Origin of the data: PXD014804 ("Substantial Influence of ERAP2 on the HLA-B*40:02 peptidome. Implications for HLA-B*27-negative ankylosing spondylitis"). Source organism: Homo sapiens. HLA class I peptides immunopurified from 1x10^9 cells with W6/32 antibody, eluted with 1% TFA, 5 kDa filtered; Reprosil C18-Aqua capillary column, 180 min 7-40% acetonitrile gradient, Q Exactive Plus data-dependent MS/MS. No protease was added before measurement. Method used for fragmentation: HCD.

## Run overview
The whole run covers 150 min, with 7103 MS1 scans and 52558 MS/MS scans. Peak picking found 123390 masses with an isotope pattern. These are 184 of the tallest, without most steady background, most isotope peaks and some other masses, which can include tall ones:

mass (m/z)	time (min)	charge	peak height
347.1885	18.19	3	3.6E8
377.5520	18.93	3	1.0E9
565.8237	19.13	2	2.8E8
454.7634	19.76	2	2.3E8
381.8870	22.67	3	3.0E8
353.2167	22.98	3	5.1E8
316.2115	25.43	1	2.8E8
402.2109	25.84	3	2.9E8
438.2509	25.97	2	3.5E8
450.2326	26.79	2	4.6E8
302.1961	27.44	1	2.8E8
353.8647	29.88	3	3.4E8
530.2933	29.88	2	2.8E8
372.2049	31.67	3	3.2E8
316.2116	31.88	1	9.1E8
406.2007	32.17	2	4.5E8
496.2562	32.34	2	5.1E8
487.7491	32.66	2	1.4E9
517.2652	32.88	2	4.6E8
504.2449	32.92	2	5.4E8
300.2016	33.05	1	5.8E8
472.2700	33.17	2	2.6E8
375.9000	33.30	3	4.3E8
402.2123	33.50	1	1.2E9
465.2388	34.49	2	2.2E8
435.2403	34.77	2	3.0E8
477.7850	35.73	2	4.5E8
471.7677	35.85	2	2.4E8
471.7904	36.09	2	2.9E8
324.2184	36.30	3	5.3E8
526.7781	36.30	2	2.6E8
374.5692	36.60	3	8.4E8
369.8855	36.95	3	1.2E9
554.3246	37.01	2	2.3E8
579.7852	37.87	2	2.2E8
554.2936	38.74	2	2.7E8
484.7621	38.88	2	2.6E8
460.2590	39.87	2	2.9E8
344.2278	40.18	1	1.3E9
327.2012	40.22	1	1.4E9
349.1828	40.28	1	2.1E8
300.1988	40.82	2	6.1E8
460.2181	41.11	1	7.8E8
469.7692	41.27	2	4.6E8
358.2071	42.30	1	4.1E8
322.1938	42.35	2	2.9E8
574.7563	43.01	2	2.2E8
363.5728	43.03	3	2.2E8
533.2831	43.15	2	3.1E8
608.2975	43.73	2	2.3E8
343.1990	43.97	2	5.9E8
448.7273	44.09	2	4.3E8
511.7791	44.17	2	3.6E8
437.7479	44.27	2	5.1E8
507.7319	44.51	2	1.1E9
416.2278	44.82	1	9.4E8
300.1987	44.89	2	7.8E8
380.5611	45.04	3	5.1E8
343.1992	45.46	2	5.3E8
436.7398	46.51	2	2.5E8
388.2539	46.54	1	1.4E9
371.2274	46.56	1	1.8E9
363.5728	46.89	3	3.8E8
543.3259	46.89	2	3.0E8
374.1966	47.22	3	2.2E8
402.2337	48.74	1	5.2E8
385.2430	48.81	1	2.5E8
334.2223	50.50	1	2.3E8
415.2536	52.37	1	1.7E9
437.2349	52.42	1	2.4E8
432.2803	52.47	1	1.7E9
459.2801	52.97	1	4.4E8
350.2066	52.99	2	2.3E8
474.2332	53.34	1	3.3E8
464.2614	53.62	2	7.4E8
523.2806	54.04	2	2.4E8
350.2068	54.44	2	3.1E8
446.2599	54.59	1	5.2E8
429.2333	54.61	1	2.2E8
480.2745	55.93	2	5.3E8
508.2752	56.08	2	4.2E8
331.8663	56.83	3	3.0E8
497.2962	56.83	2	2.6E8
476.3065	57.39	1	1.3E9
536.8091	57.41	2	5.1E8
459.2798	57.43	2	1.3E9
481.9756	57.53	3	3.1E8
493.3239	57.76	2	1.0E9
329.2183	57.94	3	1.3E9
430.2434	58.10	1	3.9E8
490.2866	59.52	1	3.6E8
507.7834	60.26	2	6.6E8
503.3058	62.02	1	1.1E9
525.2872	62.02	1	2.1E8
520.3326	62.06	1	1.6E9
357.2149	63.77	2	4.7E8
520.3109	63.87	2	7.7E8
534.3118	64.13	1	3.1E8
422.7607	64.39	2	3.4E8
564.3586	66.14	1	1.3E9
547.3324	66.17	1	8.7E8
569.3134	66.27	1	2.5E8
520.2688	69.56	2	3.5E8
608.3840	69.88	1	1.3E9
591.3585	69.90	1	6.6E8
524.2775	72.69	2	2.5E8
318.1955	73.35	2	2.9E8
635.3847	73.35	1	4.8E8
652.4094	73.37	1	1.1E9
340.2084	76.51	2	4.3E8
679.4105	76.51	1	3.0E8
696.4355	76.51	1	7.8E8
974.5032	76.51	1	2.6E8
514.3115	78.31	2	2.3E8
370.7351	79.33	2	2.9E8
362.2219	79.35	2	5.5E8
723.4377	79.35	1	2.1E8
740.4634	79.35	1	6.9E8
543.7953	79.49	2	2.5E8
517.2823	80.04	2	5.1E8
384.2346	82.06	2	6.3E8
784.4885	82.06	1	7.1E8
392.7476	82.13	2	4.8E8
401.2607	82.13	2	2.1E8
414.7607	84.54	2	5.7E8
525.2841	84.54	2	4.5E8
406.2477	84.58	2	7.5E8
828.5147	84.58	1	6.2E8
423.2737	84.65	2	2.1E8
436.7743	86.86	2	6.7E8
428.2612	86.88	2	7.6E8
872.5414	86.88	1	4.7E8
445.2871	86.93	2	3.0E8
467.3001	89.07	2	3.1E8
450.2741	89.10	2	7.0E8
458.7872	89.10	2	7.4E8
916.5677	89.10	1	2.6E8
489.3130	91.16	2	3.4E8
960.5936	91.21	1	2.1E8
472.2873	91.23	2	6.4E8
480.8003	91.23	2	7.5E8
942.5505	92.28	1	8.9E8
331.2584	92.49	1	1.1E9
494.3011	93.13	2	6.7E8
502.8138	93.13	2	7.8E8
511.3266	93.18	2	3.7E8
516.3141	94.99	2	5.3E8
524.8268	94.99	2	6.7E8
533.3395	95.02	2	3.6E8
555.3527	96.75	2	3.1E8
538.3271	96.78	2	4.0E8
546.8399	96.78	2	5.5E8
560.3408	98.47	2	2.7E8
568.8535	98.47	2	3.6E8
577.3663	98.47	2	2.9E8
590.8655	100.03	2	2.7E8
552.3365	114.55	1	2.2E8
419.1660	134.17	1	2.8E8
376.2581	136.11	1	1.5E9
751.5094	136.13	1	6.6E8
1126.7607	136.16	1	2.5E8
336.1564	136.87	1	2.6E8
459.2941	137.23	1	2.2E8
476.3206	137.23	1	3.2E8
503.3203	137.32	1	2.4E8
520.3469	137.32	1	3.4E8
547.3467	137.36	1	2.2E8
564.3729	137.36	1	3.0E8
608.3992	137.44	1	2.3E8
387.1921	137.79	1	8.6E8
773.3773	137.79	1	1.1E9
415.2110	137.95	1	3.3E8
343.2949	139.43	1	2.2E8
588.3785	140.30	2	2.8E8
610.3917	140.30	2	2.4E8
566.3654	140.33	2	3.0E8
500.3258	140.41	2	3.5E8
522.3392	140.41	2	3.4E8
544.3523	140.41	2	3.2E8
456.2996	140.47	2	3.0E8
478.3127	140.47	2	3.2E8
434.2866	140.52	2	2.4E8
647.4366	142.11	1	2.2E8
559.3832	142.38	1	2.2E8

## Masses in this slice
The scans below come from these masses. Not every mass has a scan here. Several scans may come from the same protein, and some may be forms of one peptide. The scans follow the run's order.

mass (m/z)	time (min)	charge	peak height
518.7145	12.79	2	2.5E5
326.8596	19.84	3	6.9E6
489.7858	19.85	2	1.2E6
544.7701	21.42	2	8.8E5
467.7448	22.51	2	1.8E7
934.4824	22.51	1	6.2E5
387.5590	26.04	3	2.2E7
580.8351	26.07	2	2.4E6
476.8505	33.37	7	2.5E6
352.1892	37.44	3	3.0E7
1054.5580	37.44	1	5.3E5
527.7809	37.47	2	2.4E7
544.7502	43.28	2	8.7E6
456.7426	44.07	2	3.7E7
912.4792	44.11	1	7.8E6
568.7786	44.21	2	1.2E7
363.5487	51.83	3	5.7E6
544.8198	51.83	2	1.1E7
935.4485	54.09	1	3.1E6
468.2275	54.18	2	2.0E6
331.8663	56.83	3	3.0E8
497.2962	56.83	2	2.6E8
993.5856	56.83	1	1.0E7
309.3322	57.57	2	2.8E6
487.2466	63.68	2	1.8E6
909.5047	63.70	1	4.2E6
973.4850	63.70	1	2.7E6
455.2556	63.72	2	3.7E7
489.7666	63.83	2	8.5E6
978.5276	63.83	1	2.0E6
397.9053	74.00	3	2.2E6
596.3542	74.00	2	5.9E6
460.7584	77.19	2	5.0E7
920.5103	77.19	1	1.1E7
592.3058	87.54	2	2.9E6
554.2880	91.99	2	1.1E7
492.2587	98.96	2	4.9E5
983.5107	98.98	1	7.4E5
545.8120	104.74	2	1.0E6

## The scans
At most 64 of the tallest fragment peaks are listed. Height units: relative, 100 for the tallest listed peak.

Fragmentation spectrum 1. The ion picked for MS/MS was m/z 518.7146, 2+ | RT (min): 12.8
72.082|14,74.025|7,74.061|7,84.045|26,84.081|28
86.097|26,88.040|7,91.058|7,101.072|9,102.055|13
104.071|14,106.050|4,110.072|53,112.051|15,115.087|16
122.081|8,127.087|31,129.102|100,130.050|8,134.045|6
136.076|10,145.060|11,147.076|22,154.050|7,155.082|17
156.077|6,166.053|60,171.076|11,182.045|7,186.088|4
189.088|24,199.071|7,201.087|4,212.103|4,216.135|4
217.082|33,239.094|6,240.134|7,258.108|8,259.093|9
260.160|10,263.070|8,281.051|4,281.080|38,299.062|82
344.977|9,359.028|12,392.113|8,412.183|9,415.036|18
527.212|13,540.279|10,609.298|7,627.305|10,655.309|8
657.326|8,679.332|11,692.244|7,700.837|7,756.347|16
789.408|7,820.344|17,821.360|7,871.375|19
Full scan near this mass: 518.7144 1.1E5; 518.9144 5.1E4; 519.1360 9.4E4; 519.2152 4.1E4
Possible identities:
  SEKPNAEDM[+15.9949], probability 99%
Peak identities:
84.05 → imm E-H2O
84.08 → imm K-NH3
88.04 → imm D
102.06 → imm E
166.05 → y1
189.09 → a2
199.07 → b2-H2O
217.08 → b2
263.07 → y2-H2O
281.08 → y2
392.11 → y3-H2O
412.18 → internal PNAE
609.30 → b6-H2O
627.31 → b6
692.24 → y6
756.35 → b7
820.34 → y7
871.38 → b8

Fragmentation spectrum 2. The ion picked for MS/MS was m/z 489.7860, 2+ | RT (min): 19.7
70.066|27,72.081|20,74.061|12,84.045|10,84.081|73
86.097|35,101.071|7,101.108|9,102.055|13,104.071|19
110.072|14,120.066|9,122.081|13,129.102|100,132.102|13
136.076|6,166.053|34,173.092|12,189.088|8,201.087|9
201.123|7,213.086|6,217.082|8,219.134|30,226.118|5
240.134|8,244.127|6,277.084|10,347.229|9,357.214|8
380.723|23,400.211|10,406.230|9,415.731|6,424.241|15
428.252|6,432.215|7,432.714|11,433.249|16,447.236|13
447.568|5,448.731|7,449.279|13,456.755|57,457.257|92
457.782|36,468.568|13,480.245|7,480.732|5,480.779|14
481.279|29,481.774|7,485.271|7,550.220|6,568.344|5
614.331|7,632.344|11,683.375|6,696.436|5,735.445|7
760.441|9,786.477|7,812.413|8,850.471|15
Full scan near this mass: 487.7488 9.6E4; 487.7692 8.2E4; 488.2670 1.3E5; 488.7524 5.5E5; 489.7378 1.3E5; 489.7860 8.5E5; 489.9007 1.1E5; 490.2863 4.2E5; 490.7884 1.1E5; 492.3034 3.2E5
Possible identities:
  KDM[+15.9949]KIKSL, probability 99%
Peak identities:
84.08 → imm K-NH3
86.10 → imm L/I
101.11 → a1
132.10 → y1
201.12 → y2-H2O
219.13 → y2
226.12 → b2-H2O
244.13 → b2
347.23 → y3
380.72 → b6 2+
415.73 → b7-NH3 2+
424.24 → b7 2+
480.78 → precursor-H2O 2+
481.28 → precursor-NH3 2+
568.34 → b5-CH4SO
614.33 → b5-H2O
632.34 → b5
696.44 → b6-CH4SO
735.45 → y6
760.44 → b6
786.48 → y7-CH4SO
850.47 → y7
Likely co-fragmented peptide: KEVAGPTEM[+15.9949], 2+, precursor 489.23. Ions: y1 166.05, b3 357.21, b4 428.25, b5 485.27, y5 550.22, b7 683.38, b8 812.41

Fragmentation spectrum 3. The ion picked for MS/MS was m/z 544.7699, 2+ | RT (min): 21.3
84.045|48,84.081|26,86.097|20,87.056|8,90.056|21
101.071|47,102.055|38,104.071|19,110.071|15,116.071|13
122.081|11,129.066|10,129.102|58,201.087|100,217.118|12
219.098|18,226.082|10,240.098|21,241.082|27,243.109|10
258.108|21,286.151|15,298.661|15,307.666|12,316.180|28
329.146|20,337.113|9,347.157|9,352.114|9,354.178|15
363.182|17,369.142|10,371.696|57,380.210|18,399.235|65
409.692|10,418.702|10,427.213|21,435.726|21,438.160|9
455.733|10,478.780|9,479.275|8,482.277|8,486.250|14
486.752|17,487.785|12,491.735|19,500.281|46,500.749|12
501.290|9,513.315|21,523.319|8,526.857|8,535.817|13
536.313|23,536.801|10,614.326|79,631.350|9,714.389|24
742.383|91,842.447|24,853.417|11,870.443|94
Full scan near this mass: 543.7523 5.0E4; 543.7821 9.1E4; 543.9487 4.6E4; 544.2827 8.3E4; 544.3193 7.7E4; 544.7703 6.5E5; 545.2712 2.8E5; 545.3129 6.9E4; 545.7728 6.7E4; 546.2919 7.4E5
Possible identities:
  RELTNQQEA, probability 99%
Peak identities:
84.05 → imm E-H2O
86.10 → imm L/I
87.06 → imm N
90.06 → y1
101.07 → imm Q
102.06 → imm E
201.09 → y2-H2O
219.10 → y2
240.10 → internal QE-H2O
243.11 → internal NQ
258.11 → internal QE
286.15 → b2
298.66 → b5-H2O 2+
307.67 → b5 2+
329.15 → y3-H2O
347.16 → y3
363.18 → b6-NH3 2+
371.70 → b6 2+
399.24 → b3
427.21 → b7-NH3 2+
435.73 → b7 2+
482.28 → b4-H2O
491.74 → b8-NH3 2+
500.28 → b4
614.33 → b5
714.39 → a6
742.38 → b6
842.45 → a7
853.42 → b7-NH3
870.44 → b7

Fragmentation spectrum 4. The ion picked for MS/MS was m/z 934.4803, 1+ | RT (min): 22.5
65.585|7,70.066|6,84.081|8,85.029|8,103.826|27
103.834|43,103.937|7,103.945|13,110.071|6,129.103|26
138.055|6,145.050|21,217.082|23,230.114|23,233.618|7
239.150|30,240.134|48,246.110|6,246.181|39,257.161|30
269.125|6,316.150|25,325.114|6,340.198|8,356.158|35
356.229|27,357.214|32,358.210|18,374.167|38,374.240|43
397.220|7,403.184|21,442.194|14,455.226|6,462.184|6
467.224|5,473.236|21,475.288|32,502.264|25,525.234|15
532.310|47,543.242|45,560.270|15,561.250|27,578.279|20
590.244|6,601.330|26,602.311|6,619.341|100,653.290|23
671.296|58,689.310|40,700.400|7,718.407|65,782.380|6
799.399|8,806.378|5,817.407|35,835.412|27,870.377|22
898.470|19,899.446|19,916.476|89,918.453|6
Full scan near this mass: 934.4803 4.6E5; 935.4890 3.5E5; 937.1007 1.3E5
Possible identities:
  SEVSGTQKV, probability 99%
Peak identities:
84.08 → imm K-NH3
217.08 → b2
230.11 → internal TQ
246.11 → internal SGT
246.18 → y2
257.16 → internal QK
316.15 → b3
340.20 → internal TQK-H2O
356.23 → y3-H2O
358.21 → internal TQK
374.17 → internal SGTQ
374.24 → y3
403.18 → b4
442.19 → b5-H2O
475.29 → y4
532.31 → y5
543.24 → b6-H2O
561.25 → b6
601.33 → y6-H2O
602.31 → y6-NH3
619.34 → y6
671.30 → b7-H2O
689.31 → b7
700.40 → y7-H2O
718.41 → y7
799.40 → b8-H2O
817.41 → b8
916.48 → precursor-H2O

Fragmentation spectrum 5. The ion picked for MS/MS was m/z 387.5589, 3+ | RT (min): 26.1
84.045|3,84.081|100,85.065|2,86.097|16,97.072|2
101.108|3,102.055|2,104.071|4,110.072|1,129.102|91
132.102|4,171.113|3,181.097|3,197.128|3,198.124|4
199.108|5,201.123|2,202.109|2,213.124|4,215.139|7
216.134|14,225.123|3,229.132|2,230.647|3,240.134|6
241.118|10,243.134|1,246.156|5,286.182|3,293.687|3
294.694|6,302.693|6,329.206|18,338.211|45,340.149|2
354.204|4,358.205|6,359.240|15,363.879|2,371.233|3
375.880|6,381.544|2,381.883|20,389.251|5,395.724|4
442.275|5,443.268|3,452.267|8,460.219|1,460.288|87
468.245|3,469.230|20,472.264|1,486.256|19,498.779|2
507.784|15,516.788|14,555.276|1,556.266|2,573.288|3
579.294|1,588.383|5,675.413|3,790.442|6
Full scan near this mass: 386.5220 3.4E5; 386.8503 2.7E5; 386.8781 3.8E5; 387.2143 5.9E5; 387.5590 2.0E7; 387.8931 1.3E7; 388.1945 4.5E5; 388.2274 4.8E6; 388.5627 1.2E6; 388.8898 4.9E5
Possible identities:
  KELDSKTIRA, probability 99%
Peak identities:
84.05 → imm E-H2O
84.08 → imm K-NH3
86.10 → imm L/I
101.11 → a1
102.06 → imm E
197.13 → internal TI-H2O
198.12 → internal SK-H2O
215.14 → internal TI
216.13 → internal SK
225.12 → internal EL-H2O
229.13 → y2-NH3
230.65 → y4 2+
240.13 → b2-H2O
241.12 → b2-NH3
243.13 → internal EL
246.16 → y2
286.18 → y5-NH3 2+
294.69 → y5 2+
329.21 → y6-H2O 2+
338.21 → y6 2+
354.20 → b3-NH3
359.24 → y3
371.23 → b3
381.88 → precursor-NH3 3+
395.72 → y7 2+
442.28 → y4-H2O
452.27 → y8 2+
460.29 → y4
468.25 → b4-H2O
469.23 → b4-NH3
486.26 → b4
507.78 → y9-H2O 2+
516.79 → y9 2+
555.28 → b5-H2O
556.27 → b5-NH3
573.29 → b5
588.38 → y5
675.41 → y6
790.44 → y7

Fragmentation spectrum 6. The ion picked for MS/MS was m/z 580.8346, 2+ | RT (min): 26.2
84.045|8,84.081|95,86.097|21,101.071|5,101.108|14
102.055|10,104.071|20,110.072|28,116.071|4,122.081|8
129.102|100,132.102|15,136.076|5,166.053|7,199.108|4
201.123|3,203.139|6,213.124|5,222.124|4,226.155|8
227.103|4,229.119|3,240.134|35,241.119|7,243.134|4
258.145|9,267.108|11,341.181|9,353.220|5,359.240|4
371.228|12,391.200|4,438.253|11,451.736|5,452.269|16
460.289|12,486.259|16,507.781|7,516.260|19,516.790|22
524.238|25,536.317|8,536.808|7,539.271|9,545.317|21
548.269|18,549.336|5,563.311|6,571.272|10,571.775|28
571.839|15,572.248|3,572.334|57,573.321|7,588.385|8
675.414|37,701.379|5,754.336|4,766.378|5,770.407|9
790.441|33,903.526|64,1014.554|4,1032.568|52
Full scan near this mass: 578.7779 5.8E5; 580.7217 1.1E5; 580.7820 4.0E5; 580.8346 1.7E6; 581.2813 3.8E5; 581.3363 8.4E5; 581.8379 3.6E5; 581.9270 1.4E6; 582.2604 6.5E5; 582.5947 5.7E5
Same neutral mass as scan 5, at another charge and at about the same time. Recurring here: that scan's b4, y3, y4, y5, y6, y7, y8 2+ and y9 2+.
Possible identities:
  KELDSKTIRA, probability 99%
Peak identities:
84.05 → imm E-H2O
84.08 → imm K-NH3
86.10 → imm L/I
101.11 → a1
102.06 → imm E
240.13 → b2-H2O
241.12 → b2-NH3
258.15 → b2
353.22 → b3-H2O
359.24 → y3
371.23 → b3
452.27 → y8 2+
460.29 → y4
486.26 → b4
507.78 → y9-H2O 2+
516.79 → y9 2+
536.32 → b9 2+
571.84 → precursor-H2O 2+
588.39 → y5
675.41 → y6
701.38 → b6
790.44 → y7
903.53 → y8
1014.55 → y9-H2O
1032.57 → y9

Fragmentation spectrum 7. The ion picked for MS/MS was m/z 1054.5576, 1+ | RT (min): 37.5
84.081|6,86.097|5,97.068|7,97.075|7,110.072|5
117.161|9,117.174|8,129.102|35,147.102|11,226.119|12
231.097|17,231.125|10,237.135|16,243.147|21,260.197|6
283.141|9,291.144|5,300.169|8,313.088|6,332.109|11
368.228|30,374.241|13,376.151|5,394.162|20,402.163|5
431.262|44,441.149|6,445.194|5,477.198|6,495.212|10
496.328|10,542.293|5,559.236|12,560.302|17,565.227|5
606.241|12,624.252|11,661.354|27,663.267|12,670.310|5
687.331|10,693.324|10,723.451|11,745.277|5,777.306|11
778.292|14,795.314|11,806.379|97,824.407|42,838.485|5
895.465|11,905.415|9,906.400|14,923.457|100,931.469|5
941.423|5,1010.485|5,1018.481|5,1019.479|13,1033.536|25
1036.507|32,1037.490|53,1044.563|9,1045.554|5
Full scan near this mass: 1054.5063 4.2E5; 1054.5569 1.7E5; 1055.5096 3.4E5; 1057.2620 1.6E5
Possible identities:
  SEDLNKHVL, probability 99%
Peak identities:
84.08 → imm K-NH3
86.10 → imm L/I
110.07 → imm H
332.11 → b3
368.23 → y3
445.19 → b4
496.33 → y4
559.24 → b5
670.31 → b6-NH3
687.33 → b6
723.45 → y6
806.38 → b7-H2O
838.49 → y7
895.47 → a8
923.46 → b8
Likely co-fragmented peptide: TEYTEGNKL, 1+, precursor 1054.51. Ions: b2 231.10, y2 260.20, y3 374.24, b3 394.16, y4 431.26, b4 495.21, y5 560.30, b5 624.25, y6 661.35, b7 795.31

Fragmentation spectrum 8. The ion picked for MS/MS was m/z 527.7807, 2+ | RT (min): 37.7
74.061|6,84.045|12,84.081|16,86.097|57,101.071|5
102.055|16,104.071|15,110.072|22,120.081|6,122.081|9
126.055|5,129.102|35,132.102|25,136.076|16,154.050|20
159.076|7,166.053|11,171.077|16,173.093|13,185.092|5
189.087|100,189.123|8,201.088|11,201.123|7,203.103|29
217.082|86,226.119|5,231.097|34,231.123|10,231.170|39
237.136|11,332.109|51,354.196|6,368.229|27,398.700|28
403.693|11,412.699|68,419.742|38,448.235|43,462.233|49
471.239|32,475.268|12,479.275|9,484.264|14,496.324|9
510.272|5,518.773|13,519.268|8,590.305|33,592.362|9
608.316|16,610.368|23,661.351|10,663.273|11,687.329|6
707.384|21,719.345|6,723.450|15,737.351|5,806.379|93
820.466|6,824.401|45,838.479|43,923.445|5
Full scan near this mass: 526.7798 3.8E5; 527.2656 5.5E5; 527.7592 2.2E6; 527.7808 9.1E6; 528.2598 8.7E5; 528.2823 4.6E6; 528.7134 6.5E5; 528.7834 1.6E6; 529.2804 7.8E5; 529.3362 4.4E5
Same neutral mass as scan 7, at another charge and at about the same time. Shared peaks include that scan's b3, b6, y3, y4, y6 and y7.
Possible identities:
  SEDLNKHVL, probability 99%
Peak identities:
84.05 → imm E-H2O
84.08 → imm K-NH3
86.10 → imm L/I
102.06 → imm E
110.07 → imm H
132.10 → y1
189.09 → a2
217.08 → b2
231.17 → y2
237.14 → internal HV
332.11 → b3
368.23 → y3
403.69 → b7-H2O 2+
412.70 → b7 2+
419.74 → y7 2+
462.23 → b8 2+
479.28 → internal NKHV
484.26 → y8 2+
496.32 → y4
518.77 → precursor-H2O 2+
519.27 → precursor-NH3 2+
610.37 → y5
687.33 → b6
723.45 → y6
806.38 → b7-H2O
820.47 → y7-H2O
838.48 → y7

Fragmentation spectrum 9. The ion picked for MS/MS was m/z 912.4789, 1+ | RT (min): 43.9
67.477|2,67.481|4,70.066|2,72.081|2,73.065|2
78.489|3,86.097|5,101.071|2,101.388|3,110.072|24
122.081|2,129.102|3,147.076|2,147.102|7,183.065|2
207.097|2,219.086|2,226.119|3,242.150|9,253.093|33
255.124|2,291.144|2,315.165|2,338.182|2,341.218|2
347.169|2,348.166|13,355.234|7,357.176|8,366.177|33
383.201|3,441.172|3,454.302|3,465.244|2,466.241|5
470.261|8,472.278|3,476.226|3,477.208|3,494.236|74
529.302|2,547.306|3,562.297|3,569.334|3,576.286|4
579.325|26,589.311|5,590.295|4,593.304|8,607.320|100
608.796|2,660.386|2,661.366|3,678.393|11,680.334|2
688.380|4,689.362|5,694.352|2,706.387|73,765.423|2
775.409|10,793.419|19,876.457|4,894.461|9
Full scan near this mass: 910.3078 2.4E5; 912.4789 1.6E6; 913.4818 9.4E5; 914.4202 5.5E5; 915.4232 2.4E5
Possible identities:
  HDIQIVST, probability 99%
Peak identities:
72.08 → imm V
86.10 → imm L/I
101.07 → imm Q
110.07 → imm H
207.10 → y2
242.15 → internal IQ
253.09 → b2
338.18 → a3
341.22 → internal QIV
355.23 → internal IQI
357.18 → internal DIQ
366.18 → b3
454.30 → internal IQIV
466.24 → a4
470.26 → internal DIQI
476.23 → b4-H2O
477.21 → b4-NH3
494.24 → b4
529.30 → y5-H2O
547.31 → y5
579.33 → a5
589.31 → b5-H2O
590.30 → b5-NH3
607.32 → b5
660.39 → y6
678.39 → a6
688.38 → b6-H2O
689.36 → b6-NH3
706.39 → b6
765.42 → a7
793.42 → b7
894.46 → precursor-H2O

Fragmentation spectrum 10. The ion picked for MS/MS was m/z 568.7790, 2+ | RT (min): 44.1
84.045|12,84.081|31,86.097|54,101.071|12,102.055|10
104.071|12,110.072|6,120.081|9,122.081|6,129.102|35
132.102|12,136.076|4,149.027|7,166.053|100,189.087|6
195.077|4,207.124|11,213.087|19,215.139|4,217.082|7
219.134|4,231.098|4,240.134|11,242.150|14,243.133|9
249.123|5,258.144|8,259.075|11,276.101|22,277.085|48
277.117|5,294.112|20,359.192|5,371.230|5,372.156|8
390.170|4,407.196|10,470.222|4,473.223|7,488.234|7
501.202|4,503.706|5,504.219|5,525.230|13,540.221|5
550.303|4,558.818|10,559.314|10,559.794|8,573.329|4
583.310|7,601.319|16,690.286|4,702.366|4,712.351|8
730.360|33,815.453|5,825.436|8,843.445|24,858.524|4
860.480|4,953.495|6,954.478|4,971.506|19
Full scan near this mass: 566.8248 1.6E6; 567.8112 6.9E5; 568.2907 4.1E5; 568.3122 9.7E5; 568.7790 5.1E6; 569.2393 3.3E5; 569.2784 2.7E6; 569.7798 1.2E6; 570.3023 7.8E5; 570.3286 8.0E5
Possible identities:
  KETELELQM[+15.9949], probability 99%
Peak identities:
84.05 → imm E-H2O
84.08 → imm K-NH3
86.10 → imm L/I
101.07 → imm Q
102.06 → imm E
166.05 → y1
213.09 → internal ET-H2O
215.14 → internal EL-CO
231.10 → internal ET
240.13 → b2-H2O
242.15 → internal LQ
243.13 → internal EL
258.14 → b2
276.10 → y2-H2O
277.09 → y2-NH3
294.11 → y2
359.19 → b3
390.17 → y3-NH3
407.20 → y3
470.22 → b4-H2O
473.22 → internal ETEL
488.23 → b4
583.31 → b5-H2O
601.32 → b5
702.37 → a6
712.35 → b6-H2O
730.36 → b6
815.45 → a7
825.44 → b7-H2O
843.45 → b7
953.50 → b8-H2O
954.48 → b8-NH3
971.51 → b8

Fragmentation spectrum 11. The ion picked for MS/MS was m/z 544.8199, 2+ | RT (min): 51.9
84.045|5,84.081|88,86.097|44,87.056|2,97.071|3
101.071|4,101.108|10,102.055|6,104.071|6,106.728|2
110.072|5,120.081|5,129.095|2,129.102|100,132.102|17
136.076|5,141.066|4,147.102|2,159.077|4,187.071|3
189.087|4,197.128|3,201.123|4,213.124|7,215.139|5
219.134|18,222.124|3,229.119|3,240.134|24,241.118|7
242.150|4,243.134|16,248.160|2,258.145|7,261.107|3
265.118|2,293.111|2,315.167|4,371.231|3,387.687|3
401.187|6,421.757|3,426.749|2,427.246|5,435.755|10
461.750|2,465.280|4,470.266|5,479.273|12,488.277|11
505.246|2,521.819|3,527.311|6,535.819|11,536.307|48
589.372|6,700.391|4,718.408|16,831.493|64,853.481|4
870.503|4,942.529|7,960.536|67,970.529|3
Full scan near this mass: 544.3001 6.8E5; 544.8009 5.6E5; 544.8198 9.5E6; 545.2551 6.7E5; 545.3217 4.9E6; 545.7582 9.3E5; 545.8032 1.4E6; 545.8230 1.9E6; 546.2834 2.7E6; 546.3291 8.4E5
Possible identities:
  KELERLTSL, probability 99%
Peak identities:
84.05 → imm E-H2O
84.08 → imm K-NH3
86.10 → imm L/I
101.11 → a1
102.06 → imm E
132.10 → y1
189.09 → internal TS
197.13 → internal LT-H2O
201.12 → y2-H2O
215.14 → internal LT
219.13 → y2
240.13 → b2-H2O
241.12 → b2-NH3
243.13 → internal EL
258.15 → b2
371.23 → b3
426.75 → b7-H2O 2+
427.25 → b7-NH3 2+
435.76 → b7 2+
470.27 → b8-H2O 2+
479.27 → b8 2+
536.31 → precursor-NH3 2+
589.37 → y5
700.39 → y6-H2O
718.41 → y6
831.49 → y7
853.48 → b7-NH3
870.50 → b7
942.53 → y8-H2O
960.54 → y8

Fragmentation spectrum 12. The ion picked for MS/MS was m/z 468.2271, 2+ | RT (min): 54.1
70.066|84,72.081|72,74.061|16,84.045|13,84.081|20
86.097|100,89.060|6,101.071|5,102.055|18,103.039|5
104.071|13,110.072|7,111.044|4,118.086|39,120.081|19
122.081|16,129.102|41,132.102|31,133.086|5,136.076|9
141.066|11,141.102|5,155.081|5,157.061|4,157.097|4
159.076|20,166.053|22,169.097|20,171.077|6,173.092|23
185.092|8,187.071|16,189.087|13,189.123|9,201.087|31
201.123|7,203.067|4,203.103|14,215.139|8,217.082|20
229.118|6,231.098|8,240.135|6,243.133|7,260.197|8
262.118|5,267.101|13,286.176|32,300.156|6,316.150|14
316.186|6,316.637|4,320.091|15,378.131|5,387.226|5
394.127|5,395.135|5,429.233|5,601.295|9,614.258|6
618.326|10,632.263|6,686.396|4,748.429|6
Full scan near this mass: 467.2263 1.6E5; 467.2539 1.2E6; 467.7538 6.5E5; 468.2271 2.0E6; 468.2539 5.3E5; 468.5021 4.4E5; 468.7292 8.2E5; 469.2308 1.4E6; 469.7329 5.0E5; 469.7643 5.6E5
Possible identities:
  AEFNSTPAV, probability 99%
Peak identities:
70.07 → imm P
72.08 → imm V
74.06 → imm T
84.05 → imm E-H2O
102.06 → imm E
118.09 → y1
120.08 → imm F
173.09 → a2
189.12 → y2
201.09 → b2
286.18 → y3
387.23 → y4
632.26 → b6-H2O

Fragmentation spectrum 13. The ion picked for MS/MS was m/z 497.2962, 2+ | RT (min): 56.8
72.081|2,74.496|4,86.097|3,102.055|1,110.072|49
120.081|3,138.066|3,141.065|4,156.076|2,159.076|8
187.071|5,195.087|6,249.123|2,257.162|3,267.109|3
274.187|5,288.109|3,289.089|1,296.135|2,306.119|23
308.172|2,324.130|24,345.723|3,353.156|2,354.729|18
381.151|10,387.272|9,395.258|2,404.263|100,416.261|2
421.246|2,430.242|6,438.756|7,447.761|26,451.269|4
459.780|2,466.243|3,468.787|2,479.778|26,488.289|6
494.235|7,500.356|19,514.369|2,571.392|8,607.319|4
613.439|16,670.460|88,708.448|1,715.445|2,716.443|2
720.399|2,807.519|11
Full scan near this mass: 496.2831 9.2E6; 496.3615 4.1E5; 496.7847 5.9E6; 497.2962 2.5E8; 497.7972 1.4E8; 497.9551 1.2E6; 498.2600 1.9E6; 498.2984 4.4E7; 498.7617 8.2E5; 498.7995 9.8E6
Possible identities:
  GEHGLIIRV, probability 99%
Peak identities:
72.08 → imm V
86.10 → imm L/I
102.06 → imm E
110.07 → imm H
159.08 → a2
187.07 → b2
195.09 → internal HG
257.16 → y2-NH3
267.11 → internal EH
274.19 → y2
296.14 → a3
306.12 → b3-H2O
308.17 → internal HGL
324.13 → b3
353.16 → a4
381.15 → b4
387.27 → y3
404.26 → y7 2+
430.24 → b8-NH3 2+
438.76 → b8 2+
459.78 → y8-H2O 2+
466.24 → a5
468.79 → y8 2+
488.29 → precursor-H2O 2+
494.24 → b5
500.36 → y4
607.32 → b6
613.44 → y5
670.46 → y6
720.40 → b7
807.52 → y7

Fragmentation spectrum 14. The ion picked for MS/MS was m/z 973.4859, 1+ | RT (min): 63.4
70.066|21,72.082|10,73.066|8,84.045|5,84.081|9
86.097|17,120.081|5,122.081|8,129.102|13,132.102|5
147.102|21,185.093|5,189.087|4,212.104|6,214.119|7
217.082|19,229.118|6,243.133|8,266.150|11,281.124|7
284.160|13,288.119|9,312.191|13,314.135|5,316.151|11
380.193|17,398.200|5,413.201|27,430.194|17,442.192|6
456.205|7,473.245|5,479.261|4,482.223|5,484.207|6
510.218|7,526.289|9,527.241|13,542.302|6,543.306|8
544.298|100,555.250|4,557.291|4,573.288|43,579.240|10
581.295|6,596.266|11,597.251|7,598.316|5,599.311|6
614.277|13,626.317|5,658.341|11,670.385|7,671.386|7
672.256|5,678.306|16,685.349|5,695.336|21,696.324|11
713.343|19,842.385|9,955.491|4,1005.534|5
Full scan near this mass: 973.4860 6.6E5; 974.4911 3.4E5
Possible identities:
  SEVNPSVEL, probability 99%
Peak identities:
70.07 → imm P
72.08 → imm V
84.05 → imm E-H2O
86.10 → imm L/I
132.10 → y1
185.09 → internal PS
189.09 → a2
212.10 → internal NP
214.12 → internal VN
217.08 → b2
229.12 → internal EV
243.13 → y2-H2O
266.15 → internal PSV-H2O
284.16 → internal PSV
316.15 → b3
398.20 → internal VNPS
413.20 → internal PSVE
430.19 → b4
510.22 → b5-NH3
526.29 → y5-H2O
527.24 → b5
544.30 → y5
596.27 → b6-H2O
597.25 → b6-NH3
614.28 → b6
658.34 → y6
685.35 → a7
695.34 → b7-H2O
696.32 → b7-NH3
713.34 → b7
842.39 → b8

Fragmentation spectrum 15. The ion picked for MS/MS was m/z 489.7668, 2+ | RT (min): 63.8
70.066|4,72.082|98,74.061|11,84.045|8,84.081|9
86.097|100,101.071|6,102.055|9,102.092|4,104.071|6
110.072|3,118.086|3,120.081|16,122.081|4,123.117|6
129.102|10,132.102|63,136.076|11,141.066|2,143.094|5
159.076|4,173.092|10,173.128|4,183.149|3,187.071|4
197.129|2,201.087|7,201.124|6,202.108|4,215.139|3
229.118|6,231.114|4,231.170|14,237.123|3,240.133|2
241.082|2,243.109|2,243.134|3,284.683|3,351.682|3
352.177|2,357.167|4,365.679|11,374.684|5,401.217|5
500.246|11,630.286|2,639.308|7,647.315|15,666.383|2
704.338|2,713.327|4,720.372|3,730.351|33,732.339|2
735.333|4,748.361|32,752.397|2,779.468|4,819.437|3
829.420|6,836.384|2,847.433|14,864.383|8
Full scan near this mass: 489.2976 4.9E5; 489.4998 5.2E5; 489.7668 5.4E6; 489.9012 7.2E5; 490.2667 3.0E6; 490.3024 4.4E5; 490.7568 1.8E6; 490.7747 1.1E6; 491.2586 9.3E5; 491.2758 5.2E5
Possible identities:
  KENGAFTVL, probability 99%
Peak identities:
72.08 → imm V
74.06 → imm T
84.05 → imm E-H2O
84.08 → imm K-NH3
86.10 → imm L/I
102.06 → imm E
120.08 → imm F
132.10 → y1
173.13 → internal TV-CO
201.12 → internal TV
231.17 → y2
240.13 → b2-H2O
243.11 → internal NGA
365.68 → b7-H2O 2+
374.68 → b7 2+
500.25 → b5
630.29 → b6-NH3
647.32 → b6
720.37 → a7
730.35 → b7-H2O
748.36 → b7
819.44 → a8
829.42 → b8-H2O
847.43 → b8

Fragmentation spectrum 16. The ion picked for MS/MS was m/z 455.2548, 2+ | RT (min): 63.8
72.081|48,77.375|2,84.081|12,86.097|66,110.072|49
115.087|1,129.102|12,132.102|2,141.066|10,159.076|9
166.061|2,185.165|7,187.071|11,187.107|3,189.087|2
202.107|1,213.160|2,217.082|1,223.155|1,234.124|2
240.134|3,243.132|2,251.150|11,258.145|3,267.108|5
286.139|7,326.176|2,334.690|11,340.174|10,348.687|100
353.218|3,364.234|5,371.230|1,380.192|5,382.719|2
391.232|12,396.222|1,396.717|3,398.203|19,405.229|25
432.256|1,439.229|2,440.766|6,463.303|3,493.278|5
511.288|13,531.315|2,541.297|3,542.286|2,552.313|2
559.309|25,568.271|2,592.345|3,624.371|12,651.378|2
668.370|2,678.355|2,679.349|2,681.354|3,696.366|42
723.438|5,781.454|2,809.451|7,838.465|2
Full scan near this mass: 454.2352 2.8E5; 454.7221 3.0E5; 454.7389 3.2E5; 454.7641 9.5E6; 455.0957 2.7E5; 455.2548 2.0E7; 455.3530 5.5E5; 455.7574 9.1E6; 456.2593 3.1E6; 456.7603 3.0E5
Possible identities:
  ADVIIHEI, probability 99%
Peak identities:
72.08 → imm V
86.10 → imm L/I
110.07 → imm H
132.10 → y1
159.08 → a2
185.17 → internal VI-CO
187.07 → b2
213.16 → internal VI
223.16 → internal IH-CO
243.13 → y2-H2O
251.15 → internal IH
258.15 → a3
267.11 → internal HE
286.14 → b3
353.22 → y6-H2O 2+
364.23 → internal IIH
380.19 → y3-H2O
398.20 → y3
463.30 → internal VIIH
493.28 → y4-H2O
511.29 → y4
624.37 → y5
723.44 → y6
838.47 → y7

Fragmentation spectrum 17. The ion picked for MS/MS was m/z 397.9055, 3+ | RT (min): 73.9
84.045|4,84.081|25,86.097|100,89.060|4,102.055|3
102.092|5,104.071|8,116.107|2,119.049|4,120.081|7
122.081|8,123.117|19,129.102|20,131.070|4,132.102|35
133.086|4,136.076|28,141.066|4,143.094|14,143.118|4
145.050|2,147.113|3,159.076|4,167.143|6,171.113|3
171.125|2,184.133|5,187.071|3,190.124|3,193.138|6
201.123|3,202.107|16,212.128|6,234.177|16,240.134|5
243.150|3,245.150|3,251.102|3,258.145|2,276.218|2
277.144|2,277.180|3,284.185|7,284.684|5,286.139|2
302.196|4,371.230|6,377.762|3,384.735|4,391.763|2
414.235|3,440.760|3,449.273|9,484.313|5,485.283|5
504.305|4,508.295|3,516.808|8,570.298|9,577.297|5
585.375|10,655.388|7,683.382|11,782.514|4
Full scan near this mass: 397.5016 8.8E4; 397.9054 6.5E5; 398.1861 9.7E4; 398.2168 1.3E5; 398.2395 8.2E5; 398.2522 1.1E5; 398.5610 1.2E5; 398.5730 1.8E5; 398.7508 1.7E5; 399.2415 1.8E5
Possible identities:
  KEILKGLDYL, probability 99%
Peak identities:
84.05 → imm E-H2O
84.08 → imm K-NH3
86.10 → imm L/I
102.06 → imm E
132.10 → y1
136.08 → imm Y
240.13 → b2-H2O
258.15 → b2
286.14 → internal GLD
371.23 → b3
391.76 → b7 2+
414.24 → internal KGLD
440.76 → b8-NH3 2+
449.27 → b8 2+
484.31 → b4
782.51 → b7

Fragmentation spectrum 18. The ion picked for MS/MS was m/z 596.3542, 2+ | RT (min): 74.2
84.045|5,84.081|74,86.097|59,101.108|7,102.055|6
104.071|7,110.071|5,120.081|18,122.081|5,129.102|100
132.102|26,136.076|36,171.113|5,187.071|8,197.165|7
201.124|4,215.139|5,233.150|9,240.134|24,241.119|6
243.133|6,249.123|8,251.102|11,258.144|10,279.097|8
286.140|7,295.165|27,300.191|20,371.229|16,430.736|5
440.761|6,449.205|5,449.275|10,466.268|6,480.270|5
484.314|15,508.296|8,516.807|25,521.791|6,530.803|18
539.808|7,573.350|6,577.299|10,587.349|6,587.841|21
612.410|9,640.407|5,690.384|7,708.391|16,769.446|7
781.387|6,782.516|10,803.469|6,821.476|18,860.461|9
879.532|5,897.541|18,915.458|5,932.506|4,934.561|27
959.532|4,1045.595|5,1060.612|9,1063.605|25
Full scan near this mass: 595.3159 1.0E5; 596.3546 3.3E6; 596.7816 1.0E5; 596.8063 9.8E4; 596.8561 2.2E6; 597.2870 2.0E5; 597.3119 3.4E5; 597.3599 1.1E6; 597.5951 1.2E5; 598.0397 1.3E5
The same neutral mass as scan 17, at another charge and at about the same time. Recurring here: that scan's b2, b3, b4, b7, b8 2+ and y1.
Possible identities:
  KEILKGLDYL, probability 99%
Peak identities:
84.05 → imm E-H2O
84.08 → imm K-NH3
86.10 → imm L/I
101.11 → a1
102.06 → imm E
132.10 → y1
136.08 → imm Y
171.11 → internal GL
215.14 → internal EI-CO
240.13 → b2-H2O
241.12 → b2-NH3
243.13 → internal EI
251.10 → internal DY-CO
258.14 → b2
279.10 → internal DY
286.14 → internal GLD
295.17 → y2
371.23 → b3
440.76 → b8-NH3 2+
449.21 → internal GLDY
449.28 → b8 2+
484.31 → b4
530.80 → b9 2+
587.35 → precursor-H2O 2+
587.84 → precursor-NH3 2+
612.41 → b5
690.38 → y6-H2O
708.39 → y6
782.52 → b7
803.47 → y7-H2O
821.48 → y7
879.53 → b8-H2O
897.54 → b8
934.56 → y8
1045.60 → y9-H2O
1060.61 → b9
1063.61 → y9

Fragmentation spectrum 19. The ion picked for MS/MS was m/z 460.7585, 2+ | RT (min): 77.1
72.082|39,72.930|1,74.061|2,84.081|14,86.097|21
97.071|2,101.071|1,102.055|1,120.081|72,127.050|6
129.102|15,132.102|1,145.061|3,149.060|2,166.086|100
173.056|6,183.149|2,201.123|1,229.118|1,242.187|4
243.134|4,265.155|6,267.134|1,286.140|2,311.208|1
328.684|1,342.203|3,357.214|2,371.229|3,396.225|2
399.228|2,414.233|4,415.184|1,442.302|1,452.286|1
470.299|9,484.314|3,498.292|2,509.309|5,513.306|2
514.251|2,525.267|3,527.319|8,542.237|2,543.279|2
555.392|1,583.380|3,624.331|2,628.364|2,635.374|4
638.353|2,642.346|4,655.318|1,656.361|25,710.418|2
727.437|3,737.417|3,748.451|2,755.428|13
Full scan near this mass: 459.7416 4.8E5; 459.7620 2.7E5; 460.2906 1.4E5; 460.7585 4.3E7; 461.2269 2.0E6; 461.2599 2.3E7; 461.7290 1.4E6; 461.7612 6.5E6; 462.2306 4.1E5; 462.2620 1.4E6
Possible identities:
  GDIKIEVF, probability 99%
Peak identities:
72.08 → imm V
84.08 → imm K-NH3
86.10 → imm L/I
102.06 → imm E
120.08 → imm F
145.06 → a2
166.09 → y1
173.06 → b2
201.12 → internal DI-CO
229.12 → internal DI
242.19 → internal IK
243.13 → internal IE
265.16 → y2
286.14 → b3
328.68 → b6 2+
342.20 → internal IEV
357.21 → internal DIK
371.23 → internal KIE
396.23 → b4-H2O
414.23 → b4
470.30 → internal DIKI
484.31 → internal IKIE
509.31 → b5-H2O
527.32 → b5
628.36 → a6
635.37 → y5
638.35 → b6-H2O
656.36 → b6
727.44 → a7
737.42 → b7-H2O
755.43 → b7

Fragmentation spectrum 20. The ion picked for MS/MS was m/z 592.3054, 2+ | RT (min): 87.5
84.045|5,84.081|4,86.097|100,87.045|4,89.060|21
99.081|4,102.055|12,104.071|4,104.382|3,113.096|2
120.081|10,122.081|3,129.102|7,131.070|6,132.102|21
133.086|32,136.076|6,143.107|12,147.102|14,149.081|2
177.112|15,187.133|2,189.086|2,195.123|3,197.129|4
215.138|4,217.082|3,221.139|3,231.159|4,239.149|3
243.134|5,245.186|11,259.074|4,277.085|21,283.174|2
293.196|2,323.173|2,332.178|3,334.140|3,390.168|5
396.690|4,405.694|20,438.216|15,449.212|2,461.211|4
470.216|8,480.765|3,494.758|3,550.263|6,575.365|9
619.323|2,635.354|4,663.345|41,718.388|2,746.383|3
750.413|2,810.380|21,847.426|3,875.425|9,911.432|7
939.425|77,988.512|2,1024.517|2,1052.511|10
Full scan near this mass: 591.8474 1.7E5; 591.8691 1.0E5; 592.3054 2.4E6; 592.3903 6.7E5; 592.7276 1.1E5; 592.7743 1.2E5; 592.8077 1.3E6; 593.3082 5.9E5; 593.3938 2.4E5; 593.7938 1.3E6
Possible identities:
  REYTLM[+15.9949]ELL, probability 99%
Peak identities:
84.05 → imm E-H2O
86.10 → imm L/I
102.06 → imm E
132.10 → y1
136.08 → imm Y
197.13 → internal TL-H2O
215.14 → internal TL
243.13 → internal EL
245.19 → y2
259.07 → internal M[+15.9949]E-H2O
277.09 → internal M[+15.9949]E
323.17 → b5-H2O 2+
332.18 → b5 2+
390.17 → internal LM[+15.9949]E
396.69 → b6-H2O 2+
405.69 → b6 2+
449.21 → b3
461.21 → b7-H2O 2+
470.22 → b7 2+
550.26 → b4
635.35 → a5
663.35 → b5
746.38 → b6-CH4SO
810.38 → b6
875.43 → b7-CH4SO
911.43 → a7
939.43 → b7
988.51 → b8-CH4SO
1024.52 → a8
1052.51 → b8

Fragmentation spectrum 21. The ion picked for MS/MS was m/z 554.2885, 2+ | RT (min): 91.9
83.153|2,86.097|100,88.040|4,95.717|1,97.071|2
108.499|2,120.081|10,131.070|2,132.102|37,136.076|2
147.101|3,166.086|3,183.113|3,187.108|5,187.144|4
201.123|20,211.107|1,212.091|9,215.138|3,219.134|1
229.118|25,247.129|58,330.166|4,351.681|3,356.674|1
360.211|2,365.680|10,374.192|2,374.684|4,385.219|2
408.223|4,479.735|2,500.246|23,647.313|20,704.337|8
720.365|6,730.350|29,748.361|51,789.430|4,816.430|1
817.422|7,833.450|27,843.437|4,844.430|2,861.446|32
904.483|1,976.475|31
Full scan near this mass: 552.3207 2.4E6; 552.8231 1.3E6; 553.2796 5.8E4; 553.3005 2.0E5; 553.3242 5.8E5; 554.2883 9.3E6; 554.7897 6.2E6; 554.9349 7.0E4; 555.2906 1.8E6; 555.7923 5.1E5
Possible identities:
  RDLDFTIDL, probability 99%
Peak identities:
86.10 → imm L/I
88.04 → imm D
120.08 → imm F
132.10 → y1
187.14 → internal TI-CO
215.14 → internal TI
229.12 → y2-H2O
247.13 → y2
330.17 → internal TID
360.21 → y3
365.68 → b6-H2O 2+
374.68 → b6 2+
385.22 → b3
479.74 → b8-H2O 2+
500.25 → b4
647.31 → b5
720.37 → a6
730.35 → b6-H2O
748.36 → b6
833.45 → a7
843.44 → b7-H2O
861.45 → b7
976.48 → b8

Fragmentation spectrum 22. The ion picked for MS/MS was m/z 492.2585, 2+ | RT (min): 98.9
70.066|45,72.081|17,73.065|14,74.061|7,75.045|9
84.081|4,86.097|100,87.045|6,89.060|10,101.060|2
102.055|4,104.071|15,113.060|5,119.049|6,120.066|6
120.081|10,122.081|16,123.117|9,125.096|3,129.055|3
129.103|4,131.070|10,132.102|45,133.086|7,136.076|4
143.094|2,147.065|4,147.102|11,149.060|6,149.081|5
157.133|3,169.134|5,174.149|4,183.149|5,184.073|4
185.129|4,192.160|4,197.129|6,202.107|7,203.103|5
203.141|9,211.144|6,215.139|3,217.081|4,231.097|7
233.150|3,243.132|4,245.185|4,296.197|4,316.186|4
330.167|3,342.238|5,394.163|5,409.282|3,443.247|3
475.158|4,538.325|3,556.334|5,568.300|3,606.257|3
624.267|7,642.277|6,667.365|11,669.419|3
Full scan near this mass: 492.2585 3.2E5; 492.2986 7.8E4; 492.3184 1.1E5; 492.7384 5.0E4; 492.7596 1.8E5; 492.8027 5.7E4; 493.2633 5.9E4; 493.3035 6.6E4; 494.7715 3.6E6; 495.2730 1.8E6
Possible identities:
  TEYFTPLL, probability 99%
Peak identities:
70.07 → imm P
74.06 → a1
86.10 → imm L/I
102.06 → imm E
120.08 → imm F
132.10 → y1
136.08 → imm Y
183.15 → internal PL-CO
203.10 → a2
211.14 → internal PL
231.10 → b2
245.19 → y2
342.24 → y3
394.16 → b3
624.27 → b5-H2O
642.28 → b5

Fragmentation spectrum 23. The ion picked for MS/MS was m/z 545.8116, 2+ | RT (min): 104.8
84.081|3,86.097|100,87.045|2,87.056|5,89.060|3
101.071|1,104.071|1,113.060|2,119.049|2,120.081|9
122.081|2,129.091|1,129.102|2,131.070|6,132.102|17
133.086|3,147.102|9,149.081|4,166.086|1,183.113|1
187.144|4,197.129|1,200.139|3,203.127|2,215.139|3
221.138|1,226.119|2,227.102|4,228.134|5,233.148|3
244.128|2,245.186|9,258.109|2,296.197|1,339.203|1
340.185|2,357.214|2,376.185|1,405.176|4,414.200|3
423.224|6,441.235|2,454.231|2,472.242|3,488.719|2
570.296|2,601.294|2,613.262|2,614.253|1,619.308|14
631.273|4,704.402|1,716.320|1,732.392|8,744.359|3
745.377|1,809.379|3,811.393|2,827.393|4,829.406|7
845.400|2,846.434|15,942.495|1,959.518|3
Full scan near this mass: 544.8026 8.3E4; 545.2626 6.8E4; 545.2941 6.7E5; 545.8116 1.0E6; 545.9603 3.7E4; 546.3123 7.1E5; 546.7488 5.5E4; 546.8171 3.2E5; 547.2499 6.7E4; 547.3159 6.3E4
Possible identities:
  KDLDFINLL, probability 99%
Peak identities:
84.08 → imm K-NH3
86.10 → imm L/I
87.06 → imm N
120.08 → imm F
132.10 → y1
200.14 → internal IN-CO
226.12 → b2-H2O
227.10 → b2-NH3
228.13 → internal IN
244.13 → b2
245.19 → y2
339.20 → b3-H2O
340.19 → b3-NH3
357.21 → b3
376.19 → internal LDF
454.23 → b4-H2O
472.24 → b4
601.29 → b5-H2O
619.31 → b5
704.40 → a6
732.39 → b6
829.41 → b7-NH3
846.43 → b7
942.50 → b8-NH3
959.52 → b8

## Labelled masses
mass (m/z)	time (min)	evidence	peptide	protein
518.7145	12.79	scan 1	SEKPNAEDM[+15.9949]	PRMT1
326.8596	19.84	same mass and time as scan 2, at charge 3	KDM[+15.9949]KIKSL	RPS2
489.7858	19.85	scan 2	KDM[+15.9949]KIKSL	RPS2
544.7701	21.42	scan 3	RELTNQQEA	DCTN1
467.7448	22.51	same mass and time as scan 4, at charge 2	SEVSGTQKV	TNRC6A
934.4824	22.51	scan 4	SEVSGTQKV	TNRC6A
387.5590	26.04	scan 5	KELDSKTIRA	RAD21
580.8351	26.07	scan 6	KELDSKTIRA	RAD21
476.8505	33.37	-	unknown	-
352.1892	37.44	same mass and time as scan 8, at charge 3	SEDLNKHVL	ZNF217
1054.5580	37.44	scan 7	SEDLNKHVL	ZNF217
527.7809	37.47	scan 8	SEDLNKHVL	ZNF217
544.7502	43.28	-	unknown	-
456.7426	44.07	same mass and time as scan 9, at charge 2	HDIQIVST	NUP210
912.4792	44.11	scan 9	HDIQIVST	NUP210
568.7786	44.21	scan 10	KETELELQM[+15.9949]	WDR75
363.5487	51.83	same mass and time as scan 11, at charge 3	KELERLTSL	DNAJB14
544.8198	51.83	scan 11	KELERLTSL	DNAJB14
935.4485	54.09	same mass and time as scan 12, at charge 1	AEFNSTPAV	NRDC
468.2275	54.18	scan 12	AEFNSTPAV	NRDC
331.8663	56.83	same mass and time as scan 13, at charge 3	GEHGLIIRV	NRDC
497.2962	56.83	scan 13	GEHGLIIRV	NRDC
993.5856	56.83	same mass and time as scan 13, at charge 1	GEHGLIIRV	NRDC
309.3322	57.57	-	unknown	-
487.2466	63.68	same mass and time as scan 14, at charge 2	SEVNPSVEL	AKNA
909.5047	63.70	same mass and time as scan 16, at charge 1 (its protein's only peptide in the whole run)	ADVIIHEI	RNPEP (rests on one peptide)
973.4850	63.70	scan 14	SEVNPSVEL	AKNA
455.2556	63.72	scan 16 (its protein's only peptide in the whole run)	ADVIIHEI	RNPEP (rests on one peptide)
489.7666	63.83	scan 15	KENGAFTVL	IARS1
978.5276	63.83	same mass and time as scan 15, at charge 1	KENGAFTVL	IARS1
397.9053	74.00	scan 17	KEILKGLDYL	STK26
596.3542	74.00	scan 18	KEILKGLDYL	STK26
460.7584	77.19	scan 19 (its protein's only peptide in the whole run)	GDIKIEVF	PPIL3 (rests on one peptide)
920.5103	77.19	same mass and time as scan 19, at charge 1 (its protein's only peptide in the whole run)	GDIKIEVF	PPIL3 (rests on one peptide)
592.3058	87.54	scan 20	REYTLM[+15.9949]ELL	NRDC
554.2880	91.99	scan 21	RDLDFTIDL	PRMT1
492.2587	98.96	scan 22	TEYFTPLL	KLHL11
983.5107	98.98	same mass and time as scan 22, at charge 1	TEYFTPLL	KLHL11
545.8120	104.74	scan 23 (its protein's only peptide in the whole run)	KDLDFINLL	CHI3L2 (rests on one peptide)

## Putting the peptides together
- Scans 1 and 21: 2 peptides of Protein arginine N-methyltransferase 1 (PRMT1, Q99873). These scans cover residues 39-47 and 345-353 of its 371 residues.
- Scans 12, 13 and 20: 3 peptides of Nardilysin (NRDC, O43847). These scans cover residues 755-763, 782-790 and 932-940 of its 1151 residues.